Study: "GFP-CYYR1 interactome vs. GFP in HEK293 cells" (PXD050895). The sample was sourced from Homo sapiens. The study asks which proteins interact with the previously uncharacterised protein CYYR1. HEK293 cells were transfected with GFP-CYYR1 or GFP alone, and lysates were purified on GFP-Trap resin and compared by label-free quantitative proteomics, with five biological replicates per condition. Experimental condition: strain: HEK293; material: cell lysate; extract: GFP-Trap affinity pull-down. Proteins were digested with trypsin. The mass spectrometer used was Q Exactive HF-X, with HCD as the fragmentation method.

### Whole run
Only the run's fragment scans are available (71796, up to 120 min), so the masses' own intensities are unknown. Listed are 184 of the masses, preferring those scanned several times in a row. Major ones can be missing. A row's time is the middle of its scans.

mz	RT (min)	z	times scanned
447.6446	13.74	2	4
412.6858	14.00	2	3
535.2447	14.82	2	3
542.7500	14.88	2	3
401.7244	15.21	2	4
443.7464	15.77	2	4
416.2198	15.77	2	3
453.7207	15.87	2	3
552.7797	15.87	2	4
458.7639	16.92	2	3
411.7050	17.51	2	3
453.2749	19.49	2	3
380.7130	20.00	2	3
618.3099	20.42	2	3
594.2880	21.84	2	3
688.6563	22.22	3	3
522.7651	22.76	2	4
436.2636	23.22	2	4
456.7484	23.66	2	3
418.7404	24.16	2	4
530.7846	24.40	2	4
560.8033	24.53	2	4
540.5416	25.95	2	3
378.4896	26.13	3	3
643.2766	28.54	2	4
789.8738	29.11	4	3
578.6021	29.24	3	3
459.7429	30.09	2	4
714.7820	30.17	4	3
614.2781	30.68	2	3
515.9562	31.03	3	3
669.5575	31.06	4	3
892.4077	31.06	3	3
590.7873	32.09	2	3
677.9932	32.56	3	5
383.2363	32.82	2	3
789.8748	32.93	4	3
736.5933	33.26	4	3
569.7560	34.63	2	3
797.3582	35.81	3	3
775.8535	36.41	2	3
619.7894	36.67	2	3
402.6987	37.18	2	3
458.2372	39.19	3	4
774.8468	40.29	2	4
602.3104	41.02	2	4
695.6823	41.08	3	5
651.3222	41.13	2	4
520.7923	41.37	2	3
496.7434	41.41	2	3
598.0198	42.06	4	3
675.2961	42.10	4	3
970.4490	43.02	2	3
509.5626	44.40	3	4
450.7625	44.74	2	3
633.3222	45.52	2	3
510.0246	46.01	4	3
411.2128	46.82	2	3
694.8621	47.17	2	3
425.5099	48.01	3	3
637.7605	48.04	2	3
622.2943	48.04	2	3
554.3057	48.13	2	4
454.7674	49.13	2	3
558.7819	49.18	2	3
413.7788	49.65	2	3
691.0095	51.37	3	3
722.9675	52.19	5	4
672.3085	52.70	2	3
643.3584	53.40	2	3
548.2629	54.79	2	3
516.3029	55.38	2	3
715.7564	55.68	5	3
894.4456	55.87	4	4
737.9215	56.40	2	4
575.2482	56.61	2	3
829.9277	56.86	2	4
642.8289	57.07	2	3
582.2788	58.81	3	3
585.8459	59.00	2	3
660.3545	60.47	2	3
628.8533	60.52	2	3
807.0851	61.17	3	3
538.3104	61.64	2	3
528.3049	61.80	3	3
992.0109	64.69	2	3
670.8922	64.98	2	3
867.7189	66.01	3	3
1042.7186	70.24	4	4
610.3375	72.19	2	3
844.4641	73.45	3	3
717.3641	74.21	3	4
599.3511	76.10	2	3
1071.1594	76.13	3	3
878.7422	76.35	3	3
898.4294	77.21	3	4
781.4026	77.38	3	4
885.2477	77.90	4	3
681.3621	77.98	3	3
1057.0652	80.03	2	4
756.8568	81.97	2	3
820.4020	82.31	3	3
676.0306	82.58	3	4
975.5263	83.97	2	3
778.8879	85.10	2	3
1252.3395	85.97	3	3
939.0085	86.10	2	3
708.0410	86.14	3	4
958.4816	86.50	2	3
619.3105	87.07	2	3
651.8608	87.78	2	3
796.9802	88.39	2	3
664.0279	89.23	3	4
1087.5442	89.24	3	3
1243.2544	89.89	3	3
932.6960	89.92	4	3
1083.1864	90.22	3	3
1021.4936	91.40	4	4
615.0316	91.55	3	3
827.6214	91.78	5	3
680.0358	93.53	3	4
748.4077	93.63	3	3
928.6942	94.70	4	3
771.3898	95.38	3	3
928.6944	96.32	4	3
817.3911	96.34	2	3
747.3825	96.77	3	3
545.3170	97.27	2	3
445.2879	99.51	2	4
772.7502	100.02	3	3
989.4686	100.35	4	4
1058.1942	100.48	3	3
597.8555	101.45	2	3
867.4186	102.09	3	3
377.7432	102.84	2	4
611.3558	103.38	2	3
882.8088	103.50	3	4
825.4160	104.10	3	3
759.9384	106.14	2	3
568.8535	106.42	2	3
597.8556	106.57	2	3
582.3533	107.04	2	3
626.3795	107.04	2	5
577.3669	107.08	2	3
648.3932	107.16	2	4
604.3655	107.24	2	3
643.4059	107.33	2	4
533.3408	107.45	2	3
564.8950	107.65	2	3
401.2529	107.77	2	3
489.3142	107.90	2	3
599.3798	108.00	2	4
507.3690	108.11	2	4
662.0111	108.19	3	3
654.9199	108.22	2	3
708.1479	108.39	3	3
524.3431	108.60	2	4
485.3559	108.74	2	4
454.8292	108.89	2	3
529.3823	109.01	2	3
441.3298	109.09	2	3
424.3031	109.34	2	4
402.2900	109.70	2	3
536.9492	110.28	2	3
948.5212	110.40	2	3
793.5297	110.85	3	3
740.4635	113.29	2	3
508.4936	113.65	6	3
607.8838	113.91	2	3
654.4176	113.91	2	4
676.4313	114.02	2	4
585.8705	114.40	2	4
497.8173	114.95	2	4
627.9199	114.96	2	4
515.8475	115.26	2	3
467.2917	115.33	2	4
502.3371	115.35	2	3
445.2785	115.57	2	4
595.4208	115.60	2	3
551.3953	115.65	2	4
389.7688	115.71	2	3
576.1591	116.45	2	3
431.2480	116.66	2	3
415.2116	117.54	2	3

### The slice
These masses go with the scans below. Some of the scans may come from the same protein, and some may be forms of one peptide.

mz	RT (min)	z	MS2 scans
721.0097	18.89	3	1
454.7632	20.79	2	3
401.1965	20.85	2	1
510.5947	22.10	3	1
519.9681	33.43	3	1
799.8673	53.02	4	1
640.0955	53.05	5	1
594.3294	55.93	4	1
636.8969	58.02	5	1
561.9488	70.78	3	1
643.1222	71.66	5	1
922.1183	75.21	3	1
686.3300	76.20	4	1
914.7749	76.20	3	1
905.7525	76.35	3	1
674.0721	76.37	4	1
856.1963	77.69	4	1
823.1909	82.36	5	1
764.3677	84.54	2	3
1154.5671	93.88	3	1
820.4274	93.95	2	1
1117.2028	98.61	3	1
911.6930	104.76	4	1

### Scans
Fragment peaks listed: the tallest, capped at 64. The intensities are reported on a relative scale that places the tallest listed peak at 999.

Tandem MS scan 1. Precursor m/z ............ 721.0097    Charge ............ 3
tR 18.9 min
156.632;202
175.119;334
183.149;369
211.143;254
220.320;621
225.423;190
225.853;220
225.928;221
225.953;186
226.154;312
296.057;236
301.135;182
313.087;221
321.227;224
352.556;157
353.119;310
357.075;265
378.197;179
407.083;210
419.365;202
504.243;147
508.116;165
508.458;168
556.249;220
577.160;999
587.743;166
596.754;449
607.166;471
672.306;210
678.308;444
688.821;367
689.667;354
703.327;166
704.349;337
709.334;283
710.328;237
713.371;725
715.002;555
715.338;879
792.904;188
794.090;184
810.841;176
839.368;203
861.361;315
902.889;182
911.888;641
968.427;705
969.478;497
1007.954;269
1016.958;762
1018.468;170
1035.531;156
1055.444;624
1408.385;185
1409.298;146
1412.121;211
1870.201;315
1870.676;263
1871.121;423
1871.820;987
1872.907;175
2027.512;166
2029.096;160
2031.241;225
Leading candidate: KPLTTSGFHHSEEGTSSSGSK [0.99]
Protein: Centrosomal protein of 170 kDa (CEP170, Q5SW79)
Peak identities: 715.338 prec-NH3³⁺ | 1016.958 y20²⁺ | 911.888 y18²⁺ | 1055.444 y11 | 715.002 prec-H2O³⁺ | 596.754 y12²⁺ | 678.308 y20³⁺ | 861.361 y17²⁺ | 226.154 b2 | 1007.954 b20²⁺ | 710.328 y8 | 321.227 b3-H2O | 839.368 y9 | 902.889 y18-H2O²⁺ | 378.197 y4 | 810.841 y16²⁺ | 587.743 y12-H2O²⁺

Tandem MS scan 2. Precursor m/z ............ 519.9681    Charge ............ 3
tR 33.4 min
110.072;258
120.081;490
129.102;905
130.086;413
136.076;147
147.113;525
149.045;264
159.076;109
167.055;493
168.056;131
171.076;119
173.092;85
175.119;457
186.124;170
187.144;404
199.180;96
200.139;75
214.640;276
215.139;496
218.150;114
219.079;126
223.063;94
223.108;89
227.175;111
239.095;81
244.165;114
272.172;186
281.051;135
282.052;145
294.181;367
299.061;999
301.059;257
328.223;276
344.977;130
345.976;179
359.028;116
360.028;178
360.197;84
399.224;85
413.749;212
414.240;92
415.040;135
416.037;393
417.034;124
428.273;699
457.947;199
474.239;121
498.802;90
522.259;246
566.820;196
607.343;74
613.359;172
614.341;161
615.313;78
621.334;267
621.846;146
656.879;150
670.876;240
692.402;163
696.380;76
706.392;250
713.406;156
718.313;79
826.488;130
Leading candidate: ADGGFRPSRVVVVAK [0.60]
Protein: NAD kinase 2, mitochondrial (NADK2, Q4G0N4), if the peptide is right
Peak identities: 129.102 y1-H2O | 147.113 y1 | 120.081 immonium F | 130.086 y1-NH3 | 706.392 b14²⁺ | 670.876 b13²⁺ | 457.947 y13³⁺ | 218.150 y2 | 159.076 a2 | 200.139 y2-H2O
Probably mixed in: TLLVADPRR (2+, m/z 520.81): 175.119 y1 | 215.139 b2 | 328.223 b3 | 428.273 y3 | 613.359 b6 | 614.341 y5 | 713.406 y6 | 826.488 y7

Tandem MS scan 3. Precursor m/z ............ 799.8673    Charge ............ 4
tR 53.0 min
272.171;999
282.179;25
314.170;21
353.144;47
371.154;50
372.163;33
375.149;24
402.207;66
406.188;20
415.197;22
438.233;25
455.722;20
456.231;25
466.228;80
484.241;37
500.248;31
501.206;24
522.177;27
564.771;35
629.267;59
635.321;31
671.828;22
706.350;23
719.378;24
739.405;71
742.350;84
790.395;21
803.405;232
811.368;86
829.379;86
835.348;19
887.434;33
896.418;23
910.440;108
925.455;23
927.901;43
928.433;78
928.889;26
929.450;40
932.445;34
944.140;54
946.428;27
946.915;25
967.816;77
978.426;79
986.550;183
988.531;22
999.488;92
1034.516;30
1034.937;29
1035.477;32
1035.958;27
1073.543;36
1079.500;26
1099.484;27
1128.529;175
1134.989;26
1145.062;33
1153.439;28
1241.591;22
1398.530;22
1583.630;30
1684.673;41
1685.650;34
Leading candidate: AYHEQLSVAEITNACFEPANQM(+31.99)VKCDPR [0.15]; else AYHEQLSVAEITNAC(+31.99)FEPANQMVKCDPR [0.10]; else AYHEQLSVAEITNACFEPANQMVKC(+31.99)DPR [0.10]
Same sequence; the site is what is uncertain.
Protein: Tubulin alpha-1B chain (TUBA1B, P68363) (or a close relative), if the peptide is right
Peak identities (first sequence): 272.171 y2 | 1128.529 b10 | 910.440 b8-H2O | 999.488 b9 | 811.368 b7-H2O | 829.379 b7 | 742.350 b6 | 978.426 y17²⁺ | 629.267 b5 | 927.901 y16²⁺ | 564.771 b10²⁺ | 372.163 b3 | 500.248 b9²⁺ | 1099.484 y19²⁺ | 1134.989 y20²⁺ | 501.206 b4 | 415.197 b7²⁺ | 1241.591 b11 | 671.828 b12²⁺ | 314.170 int AEI | 455.722 b8-H2O²⁺ | 406.188 b7-H2O²⁺ | 835.348 y14²⁺

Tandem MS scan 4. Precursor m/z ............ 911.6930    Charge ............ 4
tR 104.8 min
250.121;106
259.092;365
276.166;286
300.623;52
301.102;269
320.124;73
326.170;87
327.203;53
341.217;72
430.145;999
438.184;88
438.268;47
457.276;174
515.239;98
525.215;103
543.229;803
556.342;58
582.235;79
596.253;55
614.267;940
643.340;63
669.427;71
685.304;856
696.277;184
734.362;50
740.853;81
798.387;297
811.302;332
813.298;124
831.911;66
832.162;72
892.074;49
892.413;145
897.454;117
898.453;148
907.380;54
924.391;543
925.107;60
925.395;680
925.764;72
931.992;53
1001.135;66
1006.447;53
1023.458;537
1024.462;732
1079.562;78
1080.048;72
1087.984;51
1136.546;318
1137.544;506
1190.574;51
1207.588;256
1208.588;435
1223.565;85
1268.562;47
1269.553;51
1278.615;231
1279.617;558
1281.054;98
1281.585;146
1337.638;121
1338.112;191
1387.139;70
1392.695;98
Leading candidate: GFDPLLN(+0.98)LVLDGTIEYMRDPDDQYKLTEDTR [0.55]; else GFDPLLNLVLDGTIEYMRDPDDQYKLTEDTR picked at isotope +1 [0.25]
The 1 Da shift has two readings: isotope or deamidation.
Protein: U6 snRNA-associated Sm-like protein LSm7 (LSM7, Q9UK45), if the peptide is right
Peak identities (first sequence): 1023.458 y16²⁺ | 1136.546 y9-NH3 | 276.166 y2 | 892.413 y22³⁺+i | 1337.638 y22²⁺ | 1281.054 y21²⁺ | 1223.565 y20²⁺ | 740.853 y12²⁺ | 320.124 b3 | 832.162 y28⁴⁺+i | 1387.139 y23²⁺ | 1001.135 y25³⁺ | 831.911 y28⁴⁺ | 643.340 b6 | 925.107 y23³⁺ | 1087.984 y17²⁺ | 734.362 y6 | 892.074 y22³⁺

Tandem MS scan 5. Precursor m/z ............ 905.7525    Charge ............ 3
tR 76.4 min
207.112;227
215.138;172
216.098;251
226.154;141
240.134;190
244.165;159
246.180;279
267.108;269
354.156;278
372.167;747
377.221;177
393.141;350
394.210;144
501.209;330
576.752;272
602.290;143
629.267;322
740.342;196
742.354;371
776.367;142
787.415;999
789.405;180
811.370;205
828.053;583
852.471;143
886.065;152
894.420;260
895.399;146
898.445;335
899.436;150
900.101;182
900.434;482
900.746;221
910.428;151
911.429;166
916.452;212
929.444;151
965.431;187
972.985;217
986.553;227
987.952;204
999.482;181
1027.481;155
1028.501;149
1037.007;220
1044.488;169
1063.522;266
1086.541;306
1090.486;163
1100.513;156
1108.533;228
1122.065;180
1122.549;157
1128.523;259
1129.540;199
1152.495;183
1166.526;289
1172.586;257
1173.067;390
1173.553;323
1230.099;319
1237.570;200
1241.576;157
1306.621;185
Leading candidate: AYHEQLSVAEITNACFEPANQMVK and a sodium ion in place of a proton (+21.982 Da), position not fixed by the fragments [0.90]
Protein: Tubulin alpha-1B chain (TUBA1B, P68363) (or a close relative)
Peak identities: 787.415 y7 | 372.167 b3 | 742.354 b6 | 898.445 y8-H2O | 501.209 b4 | 629.267 b5 | 1166.526 y10 | 246.180 y2 | 354.156 b3-H2O | 267.108 int HE | 1063.522 y9 | 216.098 int TN | 207.112 a2 | 916.452 y8 | 811.370 b7-H2O | 1237.570 y11 | 999.482 b9 | 377.221 y3 | 215.138 int IT | 911.429 b8-NH3 | 899.436 y8-NH3 | 394.210 y7²⁺ | 602.290 y5-NH3

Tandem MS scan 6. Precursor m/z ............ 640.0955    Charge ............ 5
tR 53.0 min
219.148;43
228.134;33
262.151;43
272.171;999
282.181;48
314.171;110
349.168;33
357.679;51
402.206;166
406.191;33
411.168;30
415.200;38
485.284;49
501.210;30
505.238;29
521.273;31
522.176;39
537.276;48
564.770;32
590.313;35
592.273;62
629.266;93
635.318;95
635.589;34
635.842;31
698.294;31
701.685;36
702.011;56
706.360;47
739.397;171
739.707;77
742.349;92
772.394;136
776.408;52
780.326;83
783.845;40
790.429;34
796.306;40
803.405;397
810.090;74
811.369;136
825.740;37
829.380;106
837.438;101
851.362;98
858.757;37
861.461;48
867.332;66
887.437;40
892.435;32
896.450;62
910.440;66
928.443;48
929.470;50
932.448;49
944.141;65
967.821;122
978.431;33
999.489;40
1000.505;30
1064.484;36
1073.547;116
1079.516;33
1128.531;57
Leading candidate: AYHEQLSVAEITNACFEPANQM(+31.99)VKCDPR [0.20]; else AYHEQLSVAEITNACFEPANQMVKC(+31.99)DPR [0.10]
Same sequence; the site is what is uncertain.
Protein: Tubulin alpha-1B chain (TUBA1B, P68363) (or a close relative), if the peptide is right
Peak identities (first sequence): 272.171 y2 | 811.369 b7-H2O | 314.171 int AEI | 829.380 b7 | 629.266 b5 | 742.349 b6 | 910.440 b8-H2O | 1128.531 b10 | 928.443 b8 | 999.489 b9 | 783.845 y13²⁺ | 415.200 b7²⁺ | 978.431 y17²⁺ | 406.191 b7-H2O²⁺ | 564.770 b10²⁺ | 501.210 b4

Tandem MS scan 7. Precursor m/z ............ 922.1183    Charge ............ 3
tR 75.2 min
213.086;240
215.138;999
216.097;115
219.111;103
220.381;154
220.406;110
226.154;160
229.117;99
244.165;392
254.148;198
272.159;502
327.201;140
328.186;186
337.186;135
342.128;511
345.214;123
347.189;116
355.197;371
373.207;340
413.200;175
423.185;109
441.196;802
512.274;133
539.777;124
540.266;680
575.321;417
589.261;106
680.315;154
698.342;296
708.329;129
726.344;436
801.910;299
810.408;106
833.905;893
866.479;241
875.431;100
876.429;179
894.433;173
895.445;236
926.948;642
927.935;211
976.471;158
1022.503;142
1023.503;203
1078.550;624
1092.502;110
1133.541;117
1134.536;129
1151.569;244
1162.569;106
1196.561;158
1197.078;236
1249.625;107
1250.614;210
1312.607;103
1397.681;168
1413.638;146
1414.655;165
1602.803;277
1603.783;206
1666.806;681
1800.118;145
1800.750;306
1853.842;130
Leading candidate: TLGTPDEVVWPGVTSM(+15.99)PDYKPSFPK [0.90]
Protein: Cyclin-dependent kinase 2 (CDK2, P24941)
Peak identities: 215.138 b2 | 833.905 y15²⁺ | 441.196 int PDEV | 1666.806 y15 | 540.266 int PDEVV | 926.948 y16²⁺ | 1078.550 y9 | 342.128 int PDE | 272.159 b3 | 726.344 int PDEVVW | 575.321 y5 | 244.165 y2 | 355.197 b4-H2O | 373.207 b4 | 801.910 y15-CH4SO²⁺ | 698.342 y12-H2O²⁺ | 1602.803 y15-CH4SO | 866.479 y7 | 213.086 int PD | 254.148 b3-H2O | 328.186 int EVV | 226.154 y2-H2O | 976.471 y17²⁺ | 1196.561 y21²⁺ | 1413.638 y12 | 539.777 y9²⁺ | 345.214 a4 | 589.261 int PGVTSM(+15.99) | 1312.607 y11 | 229.117 int EV

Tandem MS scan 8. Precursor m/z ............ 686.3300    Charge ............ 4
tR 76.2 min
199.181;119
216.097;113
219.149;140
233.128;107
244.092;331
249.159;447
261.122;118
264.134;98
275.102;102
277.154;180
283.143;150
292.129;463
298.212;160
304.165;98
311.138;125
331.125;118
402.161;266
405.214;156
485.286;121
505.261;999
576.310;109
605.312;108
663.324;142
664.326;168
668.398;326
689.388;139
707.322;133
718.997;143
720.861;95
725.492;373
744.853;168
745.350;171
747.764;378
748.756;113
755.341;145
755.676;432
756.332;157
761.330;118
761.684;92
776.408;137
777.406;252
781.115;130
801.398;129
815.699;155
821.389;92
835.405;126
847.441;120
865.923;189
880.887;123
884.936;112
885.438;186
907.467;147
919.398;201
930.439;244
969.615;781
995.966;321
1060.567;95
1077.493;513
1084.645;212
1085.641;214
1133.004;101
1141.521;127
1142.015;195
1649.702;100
Leading candidate: AIIYQYMEEIYHRIPDSDPSSSK [0.99]
Protein: Squalene synthase (FDFT1, P37268)
Peak identities: 505.261 y5 | 1077.493 y18²⁺ | 995.966 y17²⁺ | 930.439 y16²⁺ | 919.398 y9 | 865.923 y15²⁺ | 745.350 y13²⁺+i | 744.853 y13²⁺ | 298.212 b3 | 405.214 int IYQ | 815.699 y20³⁺ | 663.324 y12²⁺ | 707.322 y7 | 801.398 y14²⁺ | 1141.521 b9 | 1133.004 y19-NH3²⁺

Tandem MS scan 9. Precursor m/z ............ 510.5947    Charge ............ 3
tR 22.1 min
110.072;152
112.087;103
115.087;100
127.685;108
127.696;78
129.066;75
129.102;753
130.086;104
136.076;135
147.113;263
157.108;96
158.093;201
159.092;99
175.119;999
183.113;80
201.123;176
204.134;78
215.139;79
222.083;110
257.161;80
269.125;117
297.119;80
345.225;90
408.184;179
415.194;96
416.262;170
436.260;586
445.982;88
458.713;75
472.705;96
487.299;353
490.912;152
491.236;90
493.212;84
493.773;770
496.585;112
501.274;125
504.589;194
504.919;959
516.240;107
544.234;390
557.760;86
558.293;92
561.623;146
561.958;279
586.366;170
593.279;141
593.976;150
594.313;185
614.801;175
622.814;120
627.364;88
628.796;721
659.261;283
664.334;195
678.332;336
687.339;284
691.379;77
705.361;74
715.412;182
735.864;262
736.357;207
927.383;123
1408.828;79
Leading candidate: REEEDREVAAAVR [0.99]
Protein: E3 ubiquitin-protein ligase ZNF598 (ZNF598, Q86UK7)
Peak identities: 175.119 y1 | 504.919 prec-NH3³⁺ | 493.773 y9²⁺ | 628.796 b11²⁺ | 436.260 y8²⁺ | 544.234 b4 | 487.299 y5 | 678.332 b12²⁺ | 687.339 y12²⁺ | 659.261 b5 | 158.093 y1-NH3 | 504.589 prec-H2O³⁺ | 715.412 y7 | 408.184 b6²⁺ | 586.366 y6 | 416.262 y4 | 593.279 b10²⁺ | 927.383 b7-NH3 | 622.814 y11²⁺ | 269.125 b2-NH3 | 516.240 a4 | 112.087 immonium R-NH3 | 472.705 b7²⁺ | 415.194 b3 | 157.108 y1-H2O | 558.293 y10²⁺ | 345.225 y3 | 557.760 b9²⁺ | 257.161 y2-NH3

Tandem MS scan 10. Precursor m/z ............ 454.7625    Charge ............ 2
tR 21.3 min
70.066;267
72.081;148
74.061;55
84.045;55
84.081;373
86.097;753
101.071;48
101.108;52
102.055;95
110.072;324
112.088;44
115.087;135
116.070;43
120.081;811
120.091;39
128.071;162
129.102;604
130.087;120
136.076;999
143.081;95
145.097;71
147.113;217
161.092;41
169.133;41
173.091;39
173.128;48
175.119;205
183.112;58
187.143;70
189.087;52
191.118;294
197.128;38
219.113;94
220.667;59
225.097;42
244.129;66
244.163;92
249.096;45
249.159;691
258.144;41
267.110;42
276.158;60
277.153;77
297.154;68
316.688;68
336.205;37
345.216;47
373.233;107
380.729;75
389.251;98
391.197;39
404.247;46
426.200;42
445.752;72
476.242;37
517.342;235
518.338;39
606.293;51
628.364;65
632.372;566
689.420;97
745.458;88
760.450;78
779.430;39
Leading candidate: YIDKTIR [0.95]
Protein: U6 snRNA-associated Sm-like protein LSm7 (LSM7, Q9UK45)
Peak identities: 136.076 immonium Y | 86.097 immonium L/I | 249.159 a2 | 632.372 y5 | 84.081 immonium K-NH3 | 517.342 y4 | 175.119 y1 | 373.233 y6²⁺ | 389.251 y3 | 745.458 y6 | 277.153 b2 | 445.752 prec-H2O²⁺ | 316.688 y5²⁺ | 244.129 int DK | 74.061 immonium T | 101.108 immonium K | 112.088 immonium R-NH3

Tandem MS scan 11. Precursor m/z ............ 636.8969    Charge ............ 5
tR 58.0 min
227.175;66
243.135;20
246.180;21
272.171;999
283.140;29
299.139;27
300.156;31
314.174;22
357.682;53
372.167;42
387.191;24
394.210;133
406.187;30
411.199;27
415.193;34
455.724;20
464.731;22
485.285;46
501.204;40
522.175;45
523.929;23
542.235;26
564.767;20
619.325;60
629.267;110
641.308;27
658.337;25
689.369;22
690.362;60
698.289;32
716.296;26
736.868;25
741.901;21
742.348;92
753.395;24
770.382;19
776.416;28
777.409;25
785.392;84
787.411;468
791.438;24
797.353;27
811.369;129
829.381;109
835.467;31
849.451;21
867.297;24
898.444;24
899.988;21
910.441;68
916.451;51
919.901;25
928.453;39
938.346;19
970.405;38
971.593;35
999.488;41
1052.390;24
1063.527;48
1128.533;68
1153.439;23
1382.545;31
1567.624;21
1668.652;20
Compared with scan 5, the neutral mass is about 465.21 Da heavier. Shared peaks include scan 5's b3, b4, b5, b6 and b9.
Leading candidate: AYHEQLSVAEITNACFEPANQM(+15.99)VKCDPR [0.90]
Protein: Tubulin alpha-1B chain (TUBA1B, P68363) (or a close relative)
Peak identities: 272.171 y2 | 811.369 b7-H2O | 629.267 b5 | 829.381 b7 | 742.348 b6 | 910.441 b8-H2O | 1128.533 b10 | 372.167 b3 | 999.488 b9 | 501.204 b4 | 928.453 b8 | 415.193 b7²⁺ | 300.156 int VAE | 406.187 b7-H2O²⁺ | 283.140 int PAN | 411.199 int PANQ | 919.901 y16²⁺ | 387.191 y3 | 464.731 b8²⁺ | 243.135 int EI | 455.724 b8-H2O²⁺ | 564.767 b10²⁺

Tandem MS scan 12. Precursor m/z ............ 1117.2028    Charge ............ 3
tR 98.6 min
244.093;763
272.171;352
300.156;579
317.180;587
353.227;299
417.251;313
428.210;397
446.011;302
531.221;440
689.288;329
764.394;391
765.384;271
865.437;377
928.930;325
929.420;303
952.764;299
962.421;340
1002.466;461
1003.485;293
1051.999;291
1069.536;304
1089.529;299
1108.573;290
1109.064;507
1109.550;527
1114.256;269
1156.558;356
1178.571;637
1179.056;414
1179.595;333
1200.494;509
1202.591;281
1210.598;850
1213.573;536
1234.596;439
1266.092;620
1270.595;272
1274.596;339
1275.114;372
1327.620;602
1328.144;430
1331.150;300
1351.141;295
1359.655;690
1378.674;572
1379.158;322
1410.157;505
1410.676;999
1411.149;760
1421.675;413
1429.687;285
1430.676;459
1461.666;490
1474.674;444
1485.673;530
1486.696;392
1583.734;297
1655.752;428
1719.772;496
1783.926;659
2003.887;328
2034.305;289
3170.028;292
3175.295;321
Leading candidate: LADQCTGLQGFLVFHSFGGGTGSGFTSLLM(+15.99)ER [0.99]
Protein: Tubulin alpha-1B chain (TUBA1B, P68363) (or a close relative)
Peak identities: 1410.676 y14-H2O | 1210.598 y23²⁺ | 1359.655 y26²⁺ | 1266.092 y24-NH3²⁺ | 300.156 b3 | 1213.573 y11 | 1485.673 y15 | 1410.157 y27²⁺ | 1719.772 y17 | 1461.666 y28²⁺ | 1002.466 y19²⁺ | 531.221 b5 | 1328.144 b27-H2O²⁺ | 428.210 b4 | 764.394 y6 | 865.437 y7 | 1156.558 y10 | 1274.596 y24²⁺ | 689.288 b7 | 2003.887 y19 | 928.930 y18²⁺ | 1069.536 y9 | 1331.150 y25²⁺ | 1351.141 y26-NH3²⁺ | 1051.999 y20²⁺ | 1429.687 y28-CH4SO²⁺

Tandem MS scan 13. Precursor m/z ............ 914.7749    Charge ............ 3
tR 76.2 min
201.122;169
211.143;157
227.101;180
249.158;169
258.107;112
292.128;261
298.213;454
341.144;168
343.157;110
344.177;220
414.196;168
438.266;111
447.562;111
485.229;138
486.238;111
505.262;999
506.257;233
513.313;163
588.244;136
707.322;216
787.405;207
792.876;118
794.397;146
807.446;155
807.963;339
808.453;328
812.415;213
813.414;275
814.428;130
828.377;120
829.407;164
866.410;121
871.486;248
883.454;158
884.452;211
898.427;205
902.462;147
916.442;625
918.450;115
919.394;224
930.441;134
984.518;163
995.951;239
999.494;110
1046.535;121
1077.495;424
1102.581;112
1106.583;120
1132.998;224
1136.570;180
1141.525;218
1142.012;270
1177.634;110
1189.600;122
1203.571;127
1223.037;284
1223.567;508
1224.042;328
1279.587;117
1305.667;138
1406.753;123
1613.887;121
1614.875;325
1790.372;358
The same neutral mass as scan 8, in a different charge state and at about the same time. Recurring here: scan 8's b3, b9, y5, y7, y9, y16²⁺, y17²⁺ and y18²⁺.
Leading candidate: AIIYQYMEEIYHRIPDSDPSSSK [0.90]
Protein: Squalene synthase (FDFT1, P37268)
Peak identities: 505.262 y5 | 298.213 b3 | 1077.495 y18²⁺ | 1223.037 y20²⁺ | 995.951 y17²⁺ | 919.394 y9 | 1132.998 y19-NH3²⁺ | 1141.525 b9 | 707.322 y7 | 930.441 y16²⁺ | 866.410 b7-NH3 | 792.876 y14-NH3²⁺ | 1279.587 y21²⁺

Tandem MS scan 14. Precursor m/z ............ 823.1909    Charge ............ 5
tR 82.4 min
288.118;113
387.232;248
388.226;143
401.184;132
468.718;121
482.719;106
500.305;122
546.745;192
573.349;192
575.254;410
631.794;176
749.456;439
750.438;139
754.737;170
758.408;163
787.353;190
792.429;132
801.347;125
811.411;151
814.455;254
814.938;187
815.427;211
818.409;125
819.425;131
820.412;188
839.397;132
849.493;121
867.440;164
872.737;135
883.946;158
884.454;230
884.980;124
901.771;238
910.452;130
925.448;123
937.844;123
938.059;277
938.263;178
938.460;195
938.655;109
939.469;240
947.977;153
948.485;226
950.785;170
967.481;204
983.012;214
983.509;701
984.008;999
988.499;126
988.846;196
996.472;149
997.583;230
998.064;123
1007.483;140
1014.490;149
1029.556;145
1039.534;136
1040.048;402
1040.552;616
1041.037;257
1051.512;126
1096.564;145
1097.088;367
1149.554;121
Leading candidate: RQDHTYYQGLFSTADLDSMLRNEEVQFGQHLDAAR [0.90]
Protein: Ribosomal oxygenase 1 (RIOX1, Q9H6W3)
Peak identities: 575.254 b9²⁺ | 901.771 y24³⁺ | 546.745 b8²⁺ | 631.794 b10²⁺ | 950.785 y25³⁺ | 867.440 y8 | 1007.483 y17²⁺ | 872.737 y23³⁺ | 401.184 b6²⁺ | 988.499 y26³⁺ | 482.719 b7²⁺

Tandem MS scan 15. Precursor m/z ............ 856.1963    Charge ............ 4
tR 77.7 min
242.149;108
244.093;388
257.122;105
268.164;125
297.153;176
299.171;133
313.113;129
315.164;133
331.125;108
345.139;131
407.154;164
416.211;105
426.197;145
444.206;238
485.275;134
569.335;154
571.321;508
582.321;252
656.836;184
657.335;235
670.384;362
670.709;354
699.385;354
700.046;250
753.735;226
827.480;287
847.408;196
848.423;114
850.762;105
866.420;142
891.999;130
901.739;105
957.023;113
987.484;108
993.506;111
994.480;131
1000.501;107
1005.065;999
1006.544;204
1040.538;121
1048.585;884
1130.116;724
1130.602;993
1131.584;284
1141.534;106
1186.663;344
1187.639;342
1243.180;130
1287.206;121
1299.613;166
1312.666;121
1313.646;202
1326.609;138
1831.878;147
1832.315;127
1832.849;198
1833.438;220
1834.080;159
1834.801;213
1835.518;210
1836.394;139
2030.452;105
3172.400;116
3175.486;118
Leading candidate: VTNEYNESLLYSPEEPKILFSIREPIANR [0.90]
Protein: NAD kinase 2, mitochondrial (NADK2, Q4G0N4)
Peak identities: 1005.065 y17²⁺ | 1048.585 y18²⁺ | 1130.116 y19²⁺ | 670.384 y17³⁺ | 699.385 y6 | 1186.663 y20²⁺ | 827.480 y14²⁺ | 444.206 b4 | 753.735 y19³⁺ | 297.153 b3-H2O | 407.154 int NEY | 426.197 b4-H2O | 1326.609 b11 | 315.164 b3 | 299.171 int IAN | 345.139 int TNE | 1243.180 y21²⁺ | 891.999 y15²⁺ | 313.113 int NES-H2O | 993.506 y25³⁺ | 331.125 int NES | 416.211 a4

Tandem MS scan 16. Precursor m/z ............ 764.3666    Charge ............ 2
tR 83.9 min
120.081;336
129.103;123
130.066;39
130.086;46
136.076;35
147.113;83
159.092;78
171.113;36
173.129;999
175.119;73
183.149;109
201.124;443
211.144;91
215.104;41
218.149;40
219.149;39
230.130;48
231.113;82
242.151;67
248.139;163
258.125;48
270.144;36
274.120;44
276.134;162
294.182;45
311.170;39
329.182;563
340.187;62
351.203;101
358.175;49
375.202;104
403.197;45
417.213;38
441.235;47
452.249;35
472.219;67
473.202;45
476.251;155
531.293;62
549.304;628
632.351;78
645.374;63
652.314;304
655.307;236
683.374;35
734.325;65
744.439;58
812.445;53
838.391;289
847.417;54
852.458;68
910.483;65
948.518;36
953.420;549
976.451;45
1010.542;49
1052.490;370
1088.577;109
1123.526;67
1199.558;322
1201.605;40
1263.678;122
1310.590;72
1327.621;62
Leading candidate: SIQFVDWCPTGFK [0.99]
Protein: Tubulin alpha-1B chain (TUBA1B, P68363) (or a close relative)
Peak identities: 173.129 a2 | 549.304 y5 | 329.182 b3 | 953.420 y8 | 201.124 b2 | 1052.490 y9 | 120.081 immonium F | 1199.558 y10 | 652.314 y6 | 838.391 y7 | 655.307 y11-H2O²⁺ | 248.139 int QF-CO | 276.134 int QF | 476.251 b4 | 129.103 y1-H2O | 375.202 int QFV | 351.203 y3 | 147.113 y1 | 159.092 immonium W | 1310.590 y11-NH3 | 242.151 int IQ | 1327.621 y11 | 531.293 y5-H2O | 130.086 y1-NH3 | 294.182 y2 | 403.197 int PTGF | 215.104 int VD | 311.170 b3-H2O | 452.249 y4
Probably mixed in: VRELFVQSEIFPLETPAFAIKEQGFR (4+, m/z 763.66): 175.119 y1 | 645.374 b5 | 744.439 b6 | 1088.577 b9 | 1263.678 y11

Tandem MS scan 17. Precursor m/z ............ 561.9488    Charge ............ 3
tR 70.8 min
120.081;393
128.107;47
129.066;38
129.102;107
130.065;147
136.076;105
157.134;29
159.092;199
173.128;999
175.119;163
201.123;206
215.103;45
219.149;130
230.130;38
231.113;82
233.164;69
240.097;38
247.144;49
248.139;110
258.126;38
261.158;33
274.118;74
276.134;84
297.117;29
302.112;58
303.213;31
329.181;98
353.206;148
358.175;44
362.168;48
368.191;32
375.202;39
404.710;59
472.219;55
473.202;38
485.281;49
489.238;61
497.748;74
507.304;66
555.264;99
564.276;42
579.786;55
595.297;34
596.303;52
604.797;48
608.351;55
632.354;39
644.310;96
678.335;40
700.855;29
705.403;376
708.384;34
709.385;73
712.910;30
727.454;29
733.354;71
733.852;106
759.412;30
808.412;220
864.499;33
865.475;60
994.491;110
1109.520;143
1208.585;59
Against scan 16, this peptide measures about 156.11 Da heavier. The peaks in common include scan 16's b2 and b3. Moved by the same mass: that scan's y3 to 507.304 (y5 here), y4 to 608.351 (y6 here), y5 to 705.403 (y7 here), y6 to 808.412 (y8 here), y7 to 994.491 (y9 here).
Leading candidate: SIQFVDWCPTGFKVG [0.90]
Protein: Tubulin alpha-1B chain (TUBA1B, P68363) (or a close relative)
Peak identities: 173.128 a2 | 120.081 immonium F | 705.403 y7 | 808.412 y8 | 201.123 b2 | 159.092 immonium W | 353.206 y7²⁺ | 1109.520 y10 | 994.491 y9 | 733.852 y13-NH3²⁺ | 555.264 y10²⁺ | 329.181 b3 | 497.748 y9²⁺ | 733.354 y13-H2O²⁺ | 507.304 y5 | 489.238 y9-NH3²⁺ | 404.710 y8²⁺ | 1208.585 y11 | 608.351 y6 | 247.144 int FV | 604.797 y11²⁺ | 215.103 int VD | 678.335 y12²⁺

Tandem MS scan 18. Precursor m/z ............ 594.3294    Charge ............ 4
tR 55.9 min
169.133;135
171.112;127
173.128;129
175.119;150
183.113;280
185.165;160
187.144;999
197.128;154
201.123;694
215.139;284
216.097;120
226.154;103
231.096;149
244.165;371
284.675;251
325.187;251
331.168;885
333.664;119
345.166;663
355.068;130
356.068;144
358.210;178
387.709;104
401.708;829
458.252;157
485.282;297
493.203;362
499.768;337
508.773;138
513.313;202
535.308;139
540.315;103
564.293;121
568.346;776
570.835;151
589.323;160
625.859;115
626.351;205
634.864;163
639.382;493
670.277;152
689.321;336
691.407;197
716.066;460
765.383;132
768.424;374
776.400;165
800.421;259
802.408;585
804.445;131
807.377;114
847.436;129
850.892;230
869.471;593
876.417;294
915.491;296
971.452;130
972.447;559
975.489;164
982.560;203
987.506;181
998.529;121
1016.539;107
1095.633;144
Leading candidate: EVPRAPEDVIQALEEKKPTPK [0.90]
Protein: RNA N(6)-adenosine-methyltransferase METTL16 (METTL16, Q86W50)
Peak identities: 201.123 a2 | 716.066 y19³⁺ | 244.165 y2 | 876.417 b8-H2O | 626.351 y11-NH3²⁺ | 691.407 y12²⁺ | 975.489 b9-H2O | 634.864 y11²⁺ | 570.835 y10²⁺ | 625.859 y11-H2O²⁺ | 226.154 y2-H2O

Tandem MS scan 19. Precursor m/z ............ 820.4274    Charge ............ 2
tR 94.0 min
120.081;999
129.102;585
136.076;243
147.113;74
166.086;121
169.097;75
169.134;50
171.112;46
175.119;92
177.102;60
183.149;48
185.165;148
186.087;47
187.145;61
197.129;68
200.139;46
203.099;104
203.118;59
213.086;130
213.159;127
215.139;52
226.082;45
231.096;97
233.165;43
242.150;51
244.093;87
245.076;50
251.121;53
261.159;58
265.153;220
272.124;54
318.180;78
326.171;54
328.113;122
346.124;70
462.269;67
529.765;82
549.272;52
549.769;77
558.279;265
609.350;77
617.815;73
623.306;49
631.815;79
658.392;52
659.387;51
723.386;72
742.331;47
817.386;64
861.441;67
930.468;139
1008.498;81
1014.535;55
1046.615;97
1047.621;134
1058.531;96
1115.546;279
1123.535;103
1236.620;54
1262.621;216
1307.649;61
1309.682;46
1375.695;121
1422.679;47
Leading candidate: KLADQCTGLQGFLVF [0.99]
Protein: Tubulin alpha-1B chain (TUBA1B, P68363) (or a close relative)
Peak identities: 120.081 immonium F | 1115.546 b11 | 558.279 b11²⁺ | 265.153 y2 | 1262.621 b12 | 185.165 int LV-CO | 930.468 b9 | 213.159 int LV | 166.086 y1 | 1375.695 b13 | 1058.531 b10 | 244.093 int DQ | 529.765 b10²⁺ | 631.815 b12²⁺ | 318.180 int GFL | 549.769 b11-NH3²⁺ | 817.386 b8 | 261.159 int FL | 549.272 b11-H2O²⁺ | 242.150 int LQ | 623.306 b12-NH3²⁺ | 186.087 int QG | 171.112 int GL | 233.165 int FL-CO

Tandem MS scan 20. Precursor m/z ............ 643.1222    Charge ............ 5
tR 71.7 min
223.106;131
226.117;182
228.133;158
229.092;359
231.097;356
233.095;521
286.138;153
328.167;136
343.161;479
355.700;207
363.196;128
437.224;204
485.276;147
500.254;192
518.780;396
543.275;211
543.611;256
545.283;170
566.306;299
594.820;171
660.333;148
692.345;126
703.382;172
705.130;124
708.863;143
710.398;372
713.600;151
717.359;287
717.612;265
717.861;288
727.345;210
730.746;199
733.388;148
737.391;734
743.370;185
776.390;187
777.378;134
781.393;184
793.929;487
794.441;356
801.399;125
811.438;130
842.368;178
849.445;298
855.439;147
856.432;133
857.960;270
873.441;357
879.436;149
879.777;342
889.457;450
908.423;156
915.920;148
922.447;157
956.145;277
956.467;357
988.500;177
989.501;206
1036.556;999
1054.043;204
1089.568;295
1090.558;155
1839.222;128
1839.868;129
Leading candidate: MTITEFMNHPWIMQSTKVPQTPLHTSR [0.90]
Protein: MAP kinase-activated protein kinase 2 (MAPKAPK2, P49137)
Peak identities: 1036.556 y9 | 233.095 b2 | 518.780 y9²⁺ | 710.398 y6 | 879.777 y22³⁺+i | 956.145 y24³⁺ | 355.700 y6²⁺ | 1054.043 y18²⁺ | 500.254 y4 | 922.447 y23³⁺ | 879.436 y22³⁺ | 915.920 b15-NH3²⁺ | 328.167 b3-H2O | 811.438 y7 | 363.196 y3

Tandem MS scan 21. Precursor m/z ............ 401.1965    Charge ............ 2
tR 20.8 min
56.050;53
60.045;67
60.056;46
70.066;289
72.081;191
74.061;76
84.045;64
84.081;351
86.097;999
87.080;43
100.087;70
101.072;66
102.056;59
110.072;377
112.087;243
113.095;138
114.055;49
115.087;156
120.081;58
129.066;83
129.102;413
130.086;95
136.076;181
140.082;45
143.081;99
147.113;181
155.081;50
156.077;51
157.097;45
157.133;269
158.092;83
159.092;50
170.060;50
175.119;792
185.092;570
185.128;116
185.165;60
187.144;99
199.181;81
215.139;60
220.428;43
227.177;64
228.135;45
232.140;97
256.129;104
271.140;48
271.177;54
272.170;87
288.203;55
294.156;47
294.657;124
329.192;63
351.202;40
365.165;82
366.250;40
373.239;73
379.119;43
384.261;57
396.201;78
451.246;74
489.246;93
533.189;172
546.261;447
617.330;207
Leading candidate: (+42.01)-AAAGGAEGR [0.99]
Protein: E3 ubiquitin-protein ligase ZNF598 (ZNF598, Q86UK7)
Peak identities: 175.119 y1 | 185.092 b2 | 546.261 y6 | 112.087 immonium R-NH3 | 256.129 b3 | 232.140 y2 | 489.246 y5 | 158.092 y1-NH3 | 84.045 immonium E-H2O | 102.056 immonium E | 114.055 b1 | 228.135 a3 | 157.097 a2

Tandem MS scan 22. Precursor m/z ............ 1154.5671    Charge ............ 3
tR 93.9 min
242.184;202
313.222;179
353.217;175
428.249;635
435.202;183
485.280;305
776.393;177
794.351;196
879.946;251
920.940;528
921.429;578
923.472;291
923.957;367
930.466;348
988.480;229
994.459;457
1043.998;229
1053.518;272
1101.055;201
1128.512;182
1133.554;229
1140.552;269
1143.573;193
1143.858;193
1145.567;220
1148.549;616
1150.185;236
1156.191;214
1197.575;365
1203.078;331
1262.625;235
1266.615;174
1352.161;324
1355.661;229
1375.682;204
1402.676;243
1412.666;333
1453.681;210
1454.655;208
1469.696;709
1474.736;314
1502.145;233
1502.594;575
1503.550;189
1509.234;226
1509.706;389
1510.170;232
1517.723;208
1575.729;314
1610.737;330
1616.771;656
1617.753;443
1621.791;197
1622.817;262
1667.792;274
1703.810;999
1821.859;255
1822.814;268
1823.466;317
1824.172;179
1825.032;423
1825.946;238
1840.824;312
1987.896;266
Compared with scan 19, this peptide measures about 1821.84 Da heavier. The peaks in common include that scan's b9, b12 and b13. Moved by the same mass: scan 19's y1 to 1987.896 (y19 here).
Leading candidate: KLADQCTGLQGFLVFHSFGGGTGSGFTSLLMER [0.98]
Protein: Tubulin alpha-1B chain (TUBA1B, P68363) (or a close relative)
Peak identities: 1703.810 y17 | 1469.696 y15 | 1616.771 y16 | 428.249 b4 | 1148.549 prec-H2O³⁺ | 920.940 y18²⁺ | 994.459 y19²⁺ | 1197.575 y11 | 930.466 b9 | 1412.666 y14 | 1610.737 y31²⁺ | 1474.736 b14 | 1840.824 y18 | 923.472 b17²⁺ | 1053.518 y9 | 1140.552 y10 | 1822.814 y18-H2O | 1987.896 y19 | 879.946 b16²⁺ | 1262.625 b12 | 1355.661 y13 | 988.480 b18-NH3²⁺ | 1043.998 y20²⁺ | 1509.234 y29-NH3²⁺ | 1453.681 y28²⁺ | 1517.723 y29²⁺ | 1375.682 b13 | 242.184 b2 | 435.202 y3 | 313.222 b3 | 1266.615 y24²⁺

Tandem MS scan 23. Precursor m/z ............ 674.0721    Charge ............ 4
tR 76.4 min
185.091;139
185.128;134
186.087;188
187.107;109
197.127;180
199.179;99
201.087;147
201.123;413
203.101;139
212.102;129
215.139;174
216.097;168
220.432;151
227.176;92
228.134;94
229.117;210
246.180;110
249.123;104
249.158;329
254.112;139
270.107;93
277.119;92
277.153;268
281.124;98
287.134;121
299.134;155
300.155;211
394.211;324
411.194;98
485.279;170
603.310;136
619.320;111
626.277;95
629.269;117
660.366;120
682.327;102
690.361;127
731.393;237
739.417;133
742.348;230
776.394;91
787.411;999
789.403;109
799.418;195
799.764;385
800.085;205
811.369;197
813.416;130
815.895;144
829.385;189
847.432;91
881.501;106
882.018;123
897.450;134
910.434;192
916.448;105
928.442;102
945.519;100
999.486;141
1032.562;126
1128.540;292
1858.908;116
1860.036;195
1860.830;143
Relative to scan 5, the neutral mass is about 21.98 Da lighter. The peaks in common include scan 5's b5, b6, b9, y2, y7, y7²⁺ and y8.
Leading candidate: AYHEQLSVAEITNACFEPANQMVK [0.99]
Protein: Tubulin alpha-1B chain (TUBA1B, P68363) (or a close relative)
Peak identities: 787.411 y7 | 394.211 y7²⁺ | 1128.540 b10 | 742.348 b6 | 300.155 int VAE | 811.369 b7-H2O | 910.434 b8-H2O | 829.385 b7 | 815.895 b15²⁺ | 999.486 b9 | 690.361 y6 | 287.134 int TNA | 629.269 b5 | 619.320 y5 | 246.180 y2 | 916.448 y8 | 928.442 b8 | 411.194 int PANQ

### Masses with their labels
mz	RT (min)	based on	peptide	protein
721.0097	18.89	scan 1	KPLTTSGFHHSEEGTSSSGSK	CEP170
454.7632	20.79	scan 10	YIDKTIR	LSM7
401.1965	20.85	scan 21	(+42.01)-AAAGGAEGR	ZNF598
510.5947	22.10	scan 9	REEEDREVAAAVR	ZNF598
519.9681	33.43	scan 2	ADGGFRPSRVVVVAK (uncertain)	NADK2, if the peptide is right
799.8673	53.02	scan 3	AYHEQLSVAEITNACFEPANQM(+31.99)VKCDPR (only a guess)	TUBA1B (or a close relative), if the peptide is right
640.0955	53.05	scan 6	AYHEQLSVAEITNACFEPANQM(+31.99)VKCDPR (only a guess)	TUBA1B (or a close relative), if the peptide is right
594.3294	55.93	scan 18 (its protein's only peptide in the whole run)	EVPRAPEDVIQALEEKKPTPK	METTL16 (rests on one peptide)
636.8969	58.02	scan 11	AYHEQLSVAEITNACFEPANQM(+15.99)VKCDPR	TUBA1B (or a close relative)
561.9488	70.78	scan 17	SIQFVDWCPTGFKVG	TUBA1B (or a close relative)
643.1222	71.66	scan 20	MTITEFMNHPWIMQSTKVPQTPLHTSR	MAPKAPK2
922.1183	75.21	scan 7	TLGTPDEVVWPGVTSM(+15.99)PDYKPSFPK	CDK2
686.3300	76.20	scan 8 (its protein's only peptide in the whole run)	AIIYQYMEEIYHRIPDSDPSSSK	FDFT1 (rests on one peptide)
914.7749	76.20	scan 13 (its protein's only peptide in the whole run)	AIIYQYMEEIYHRIPDSDPSSSK	FDFT1 (rests on one peptide)
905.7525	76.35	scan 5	AYHEQLSVAEITNACFEPANQMVK with a sodium ion in place of a proton (+21.982 Da); the site is not settled	TUBA1B (or a close relative)
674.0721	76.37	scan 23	AYHEQLSVAEITNACFEPANQMVK	TUBA1B (or a close relative)
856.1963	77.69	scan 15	VTNEYNESLLYSPEEPKILFSIREPIANR	NADK2
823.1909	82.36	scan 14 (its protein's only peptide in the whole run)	RQDHTYYQGLFSTADLDSMLRNEEVQFGQHLDAAR	RIOX1 (rests on one peptide)
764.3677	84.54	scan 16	SIQFVDWCPTGFK	TUBA1B (or a close relative)
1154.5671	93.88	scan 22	KLADQCTGLQGFLVFHSFGGGTGSGFTSLLMER	TUBA1B (or a close relative)
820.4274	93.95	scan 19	KLADQCTGLQGFLVF	TUBA1B (or a close relative)
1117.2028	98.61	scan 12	LADQCTGLQGFLVFHSFGGGTGSGFTSLLM(+15.99)ER	TUBA1B (or a close relative)
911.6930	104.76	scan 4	GFDPLLN(+0.98)LVLDGTIEYMRDPDDQYKLTEDTR (uncertain)	LSM7, if the peptide is right

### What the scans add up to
- Scans 5, 11, 12, 16, 17, 19, 22 and 23: 7 peptides of Tubulin alpha-1B chain (TUBA1B, P68363). These scans cover residues 124-156, 281-308 and 340-354 of its 451 residues. Each could also come from a close relative. Scans 3 and 6 may belong here too.
- Scans 9 and 21: 2 peptides of E3 ubiquitin-protein ligase ZNF598 (ZNF598, Q86UK7). These scans cover residues 2-10 and 338-350 of its 904 residues.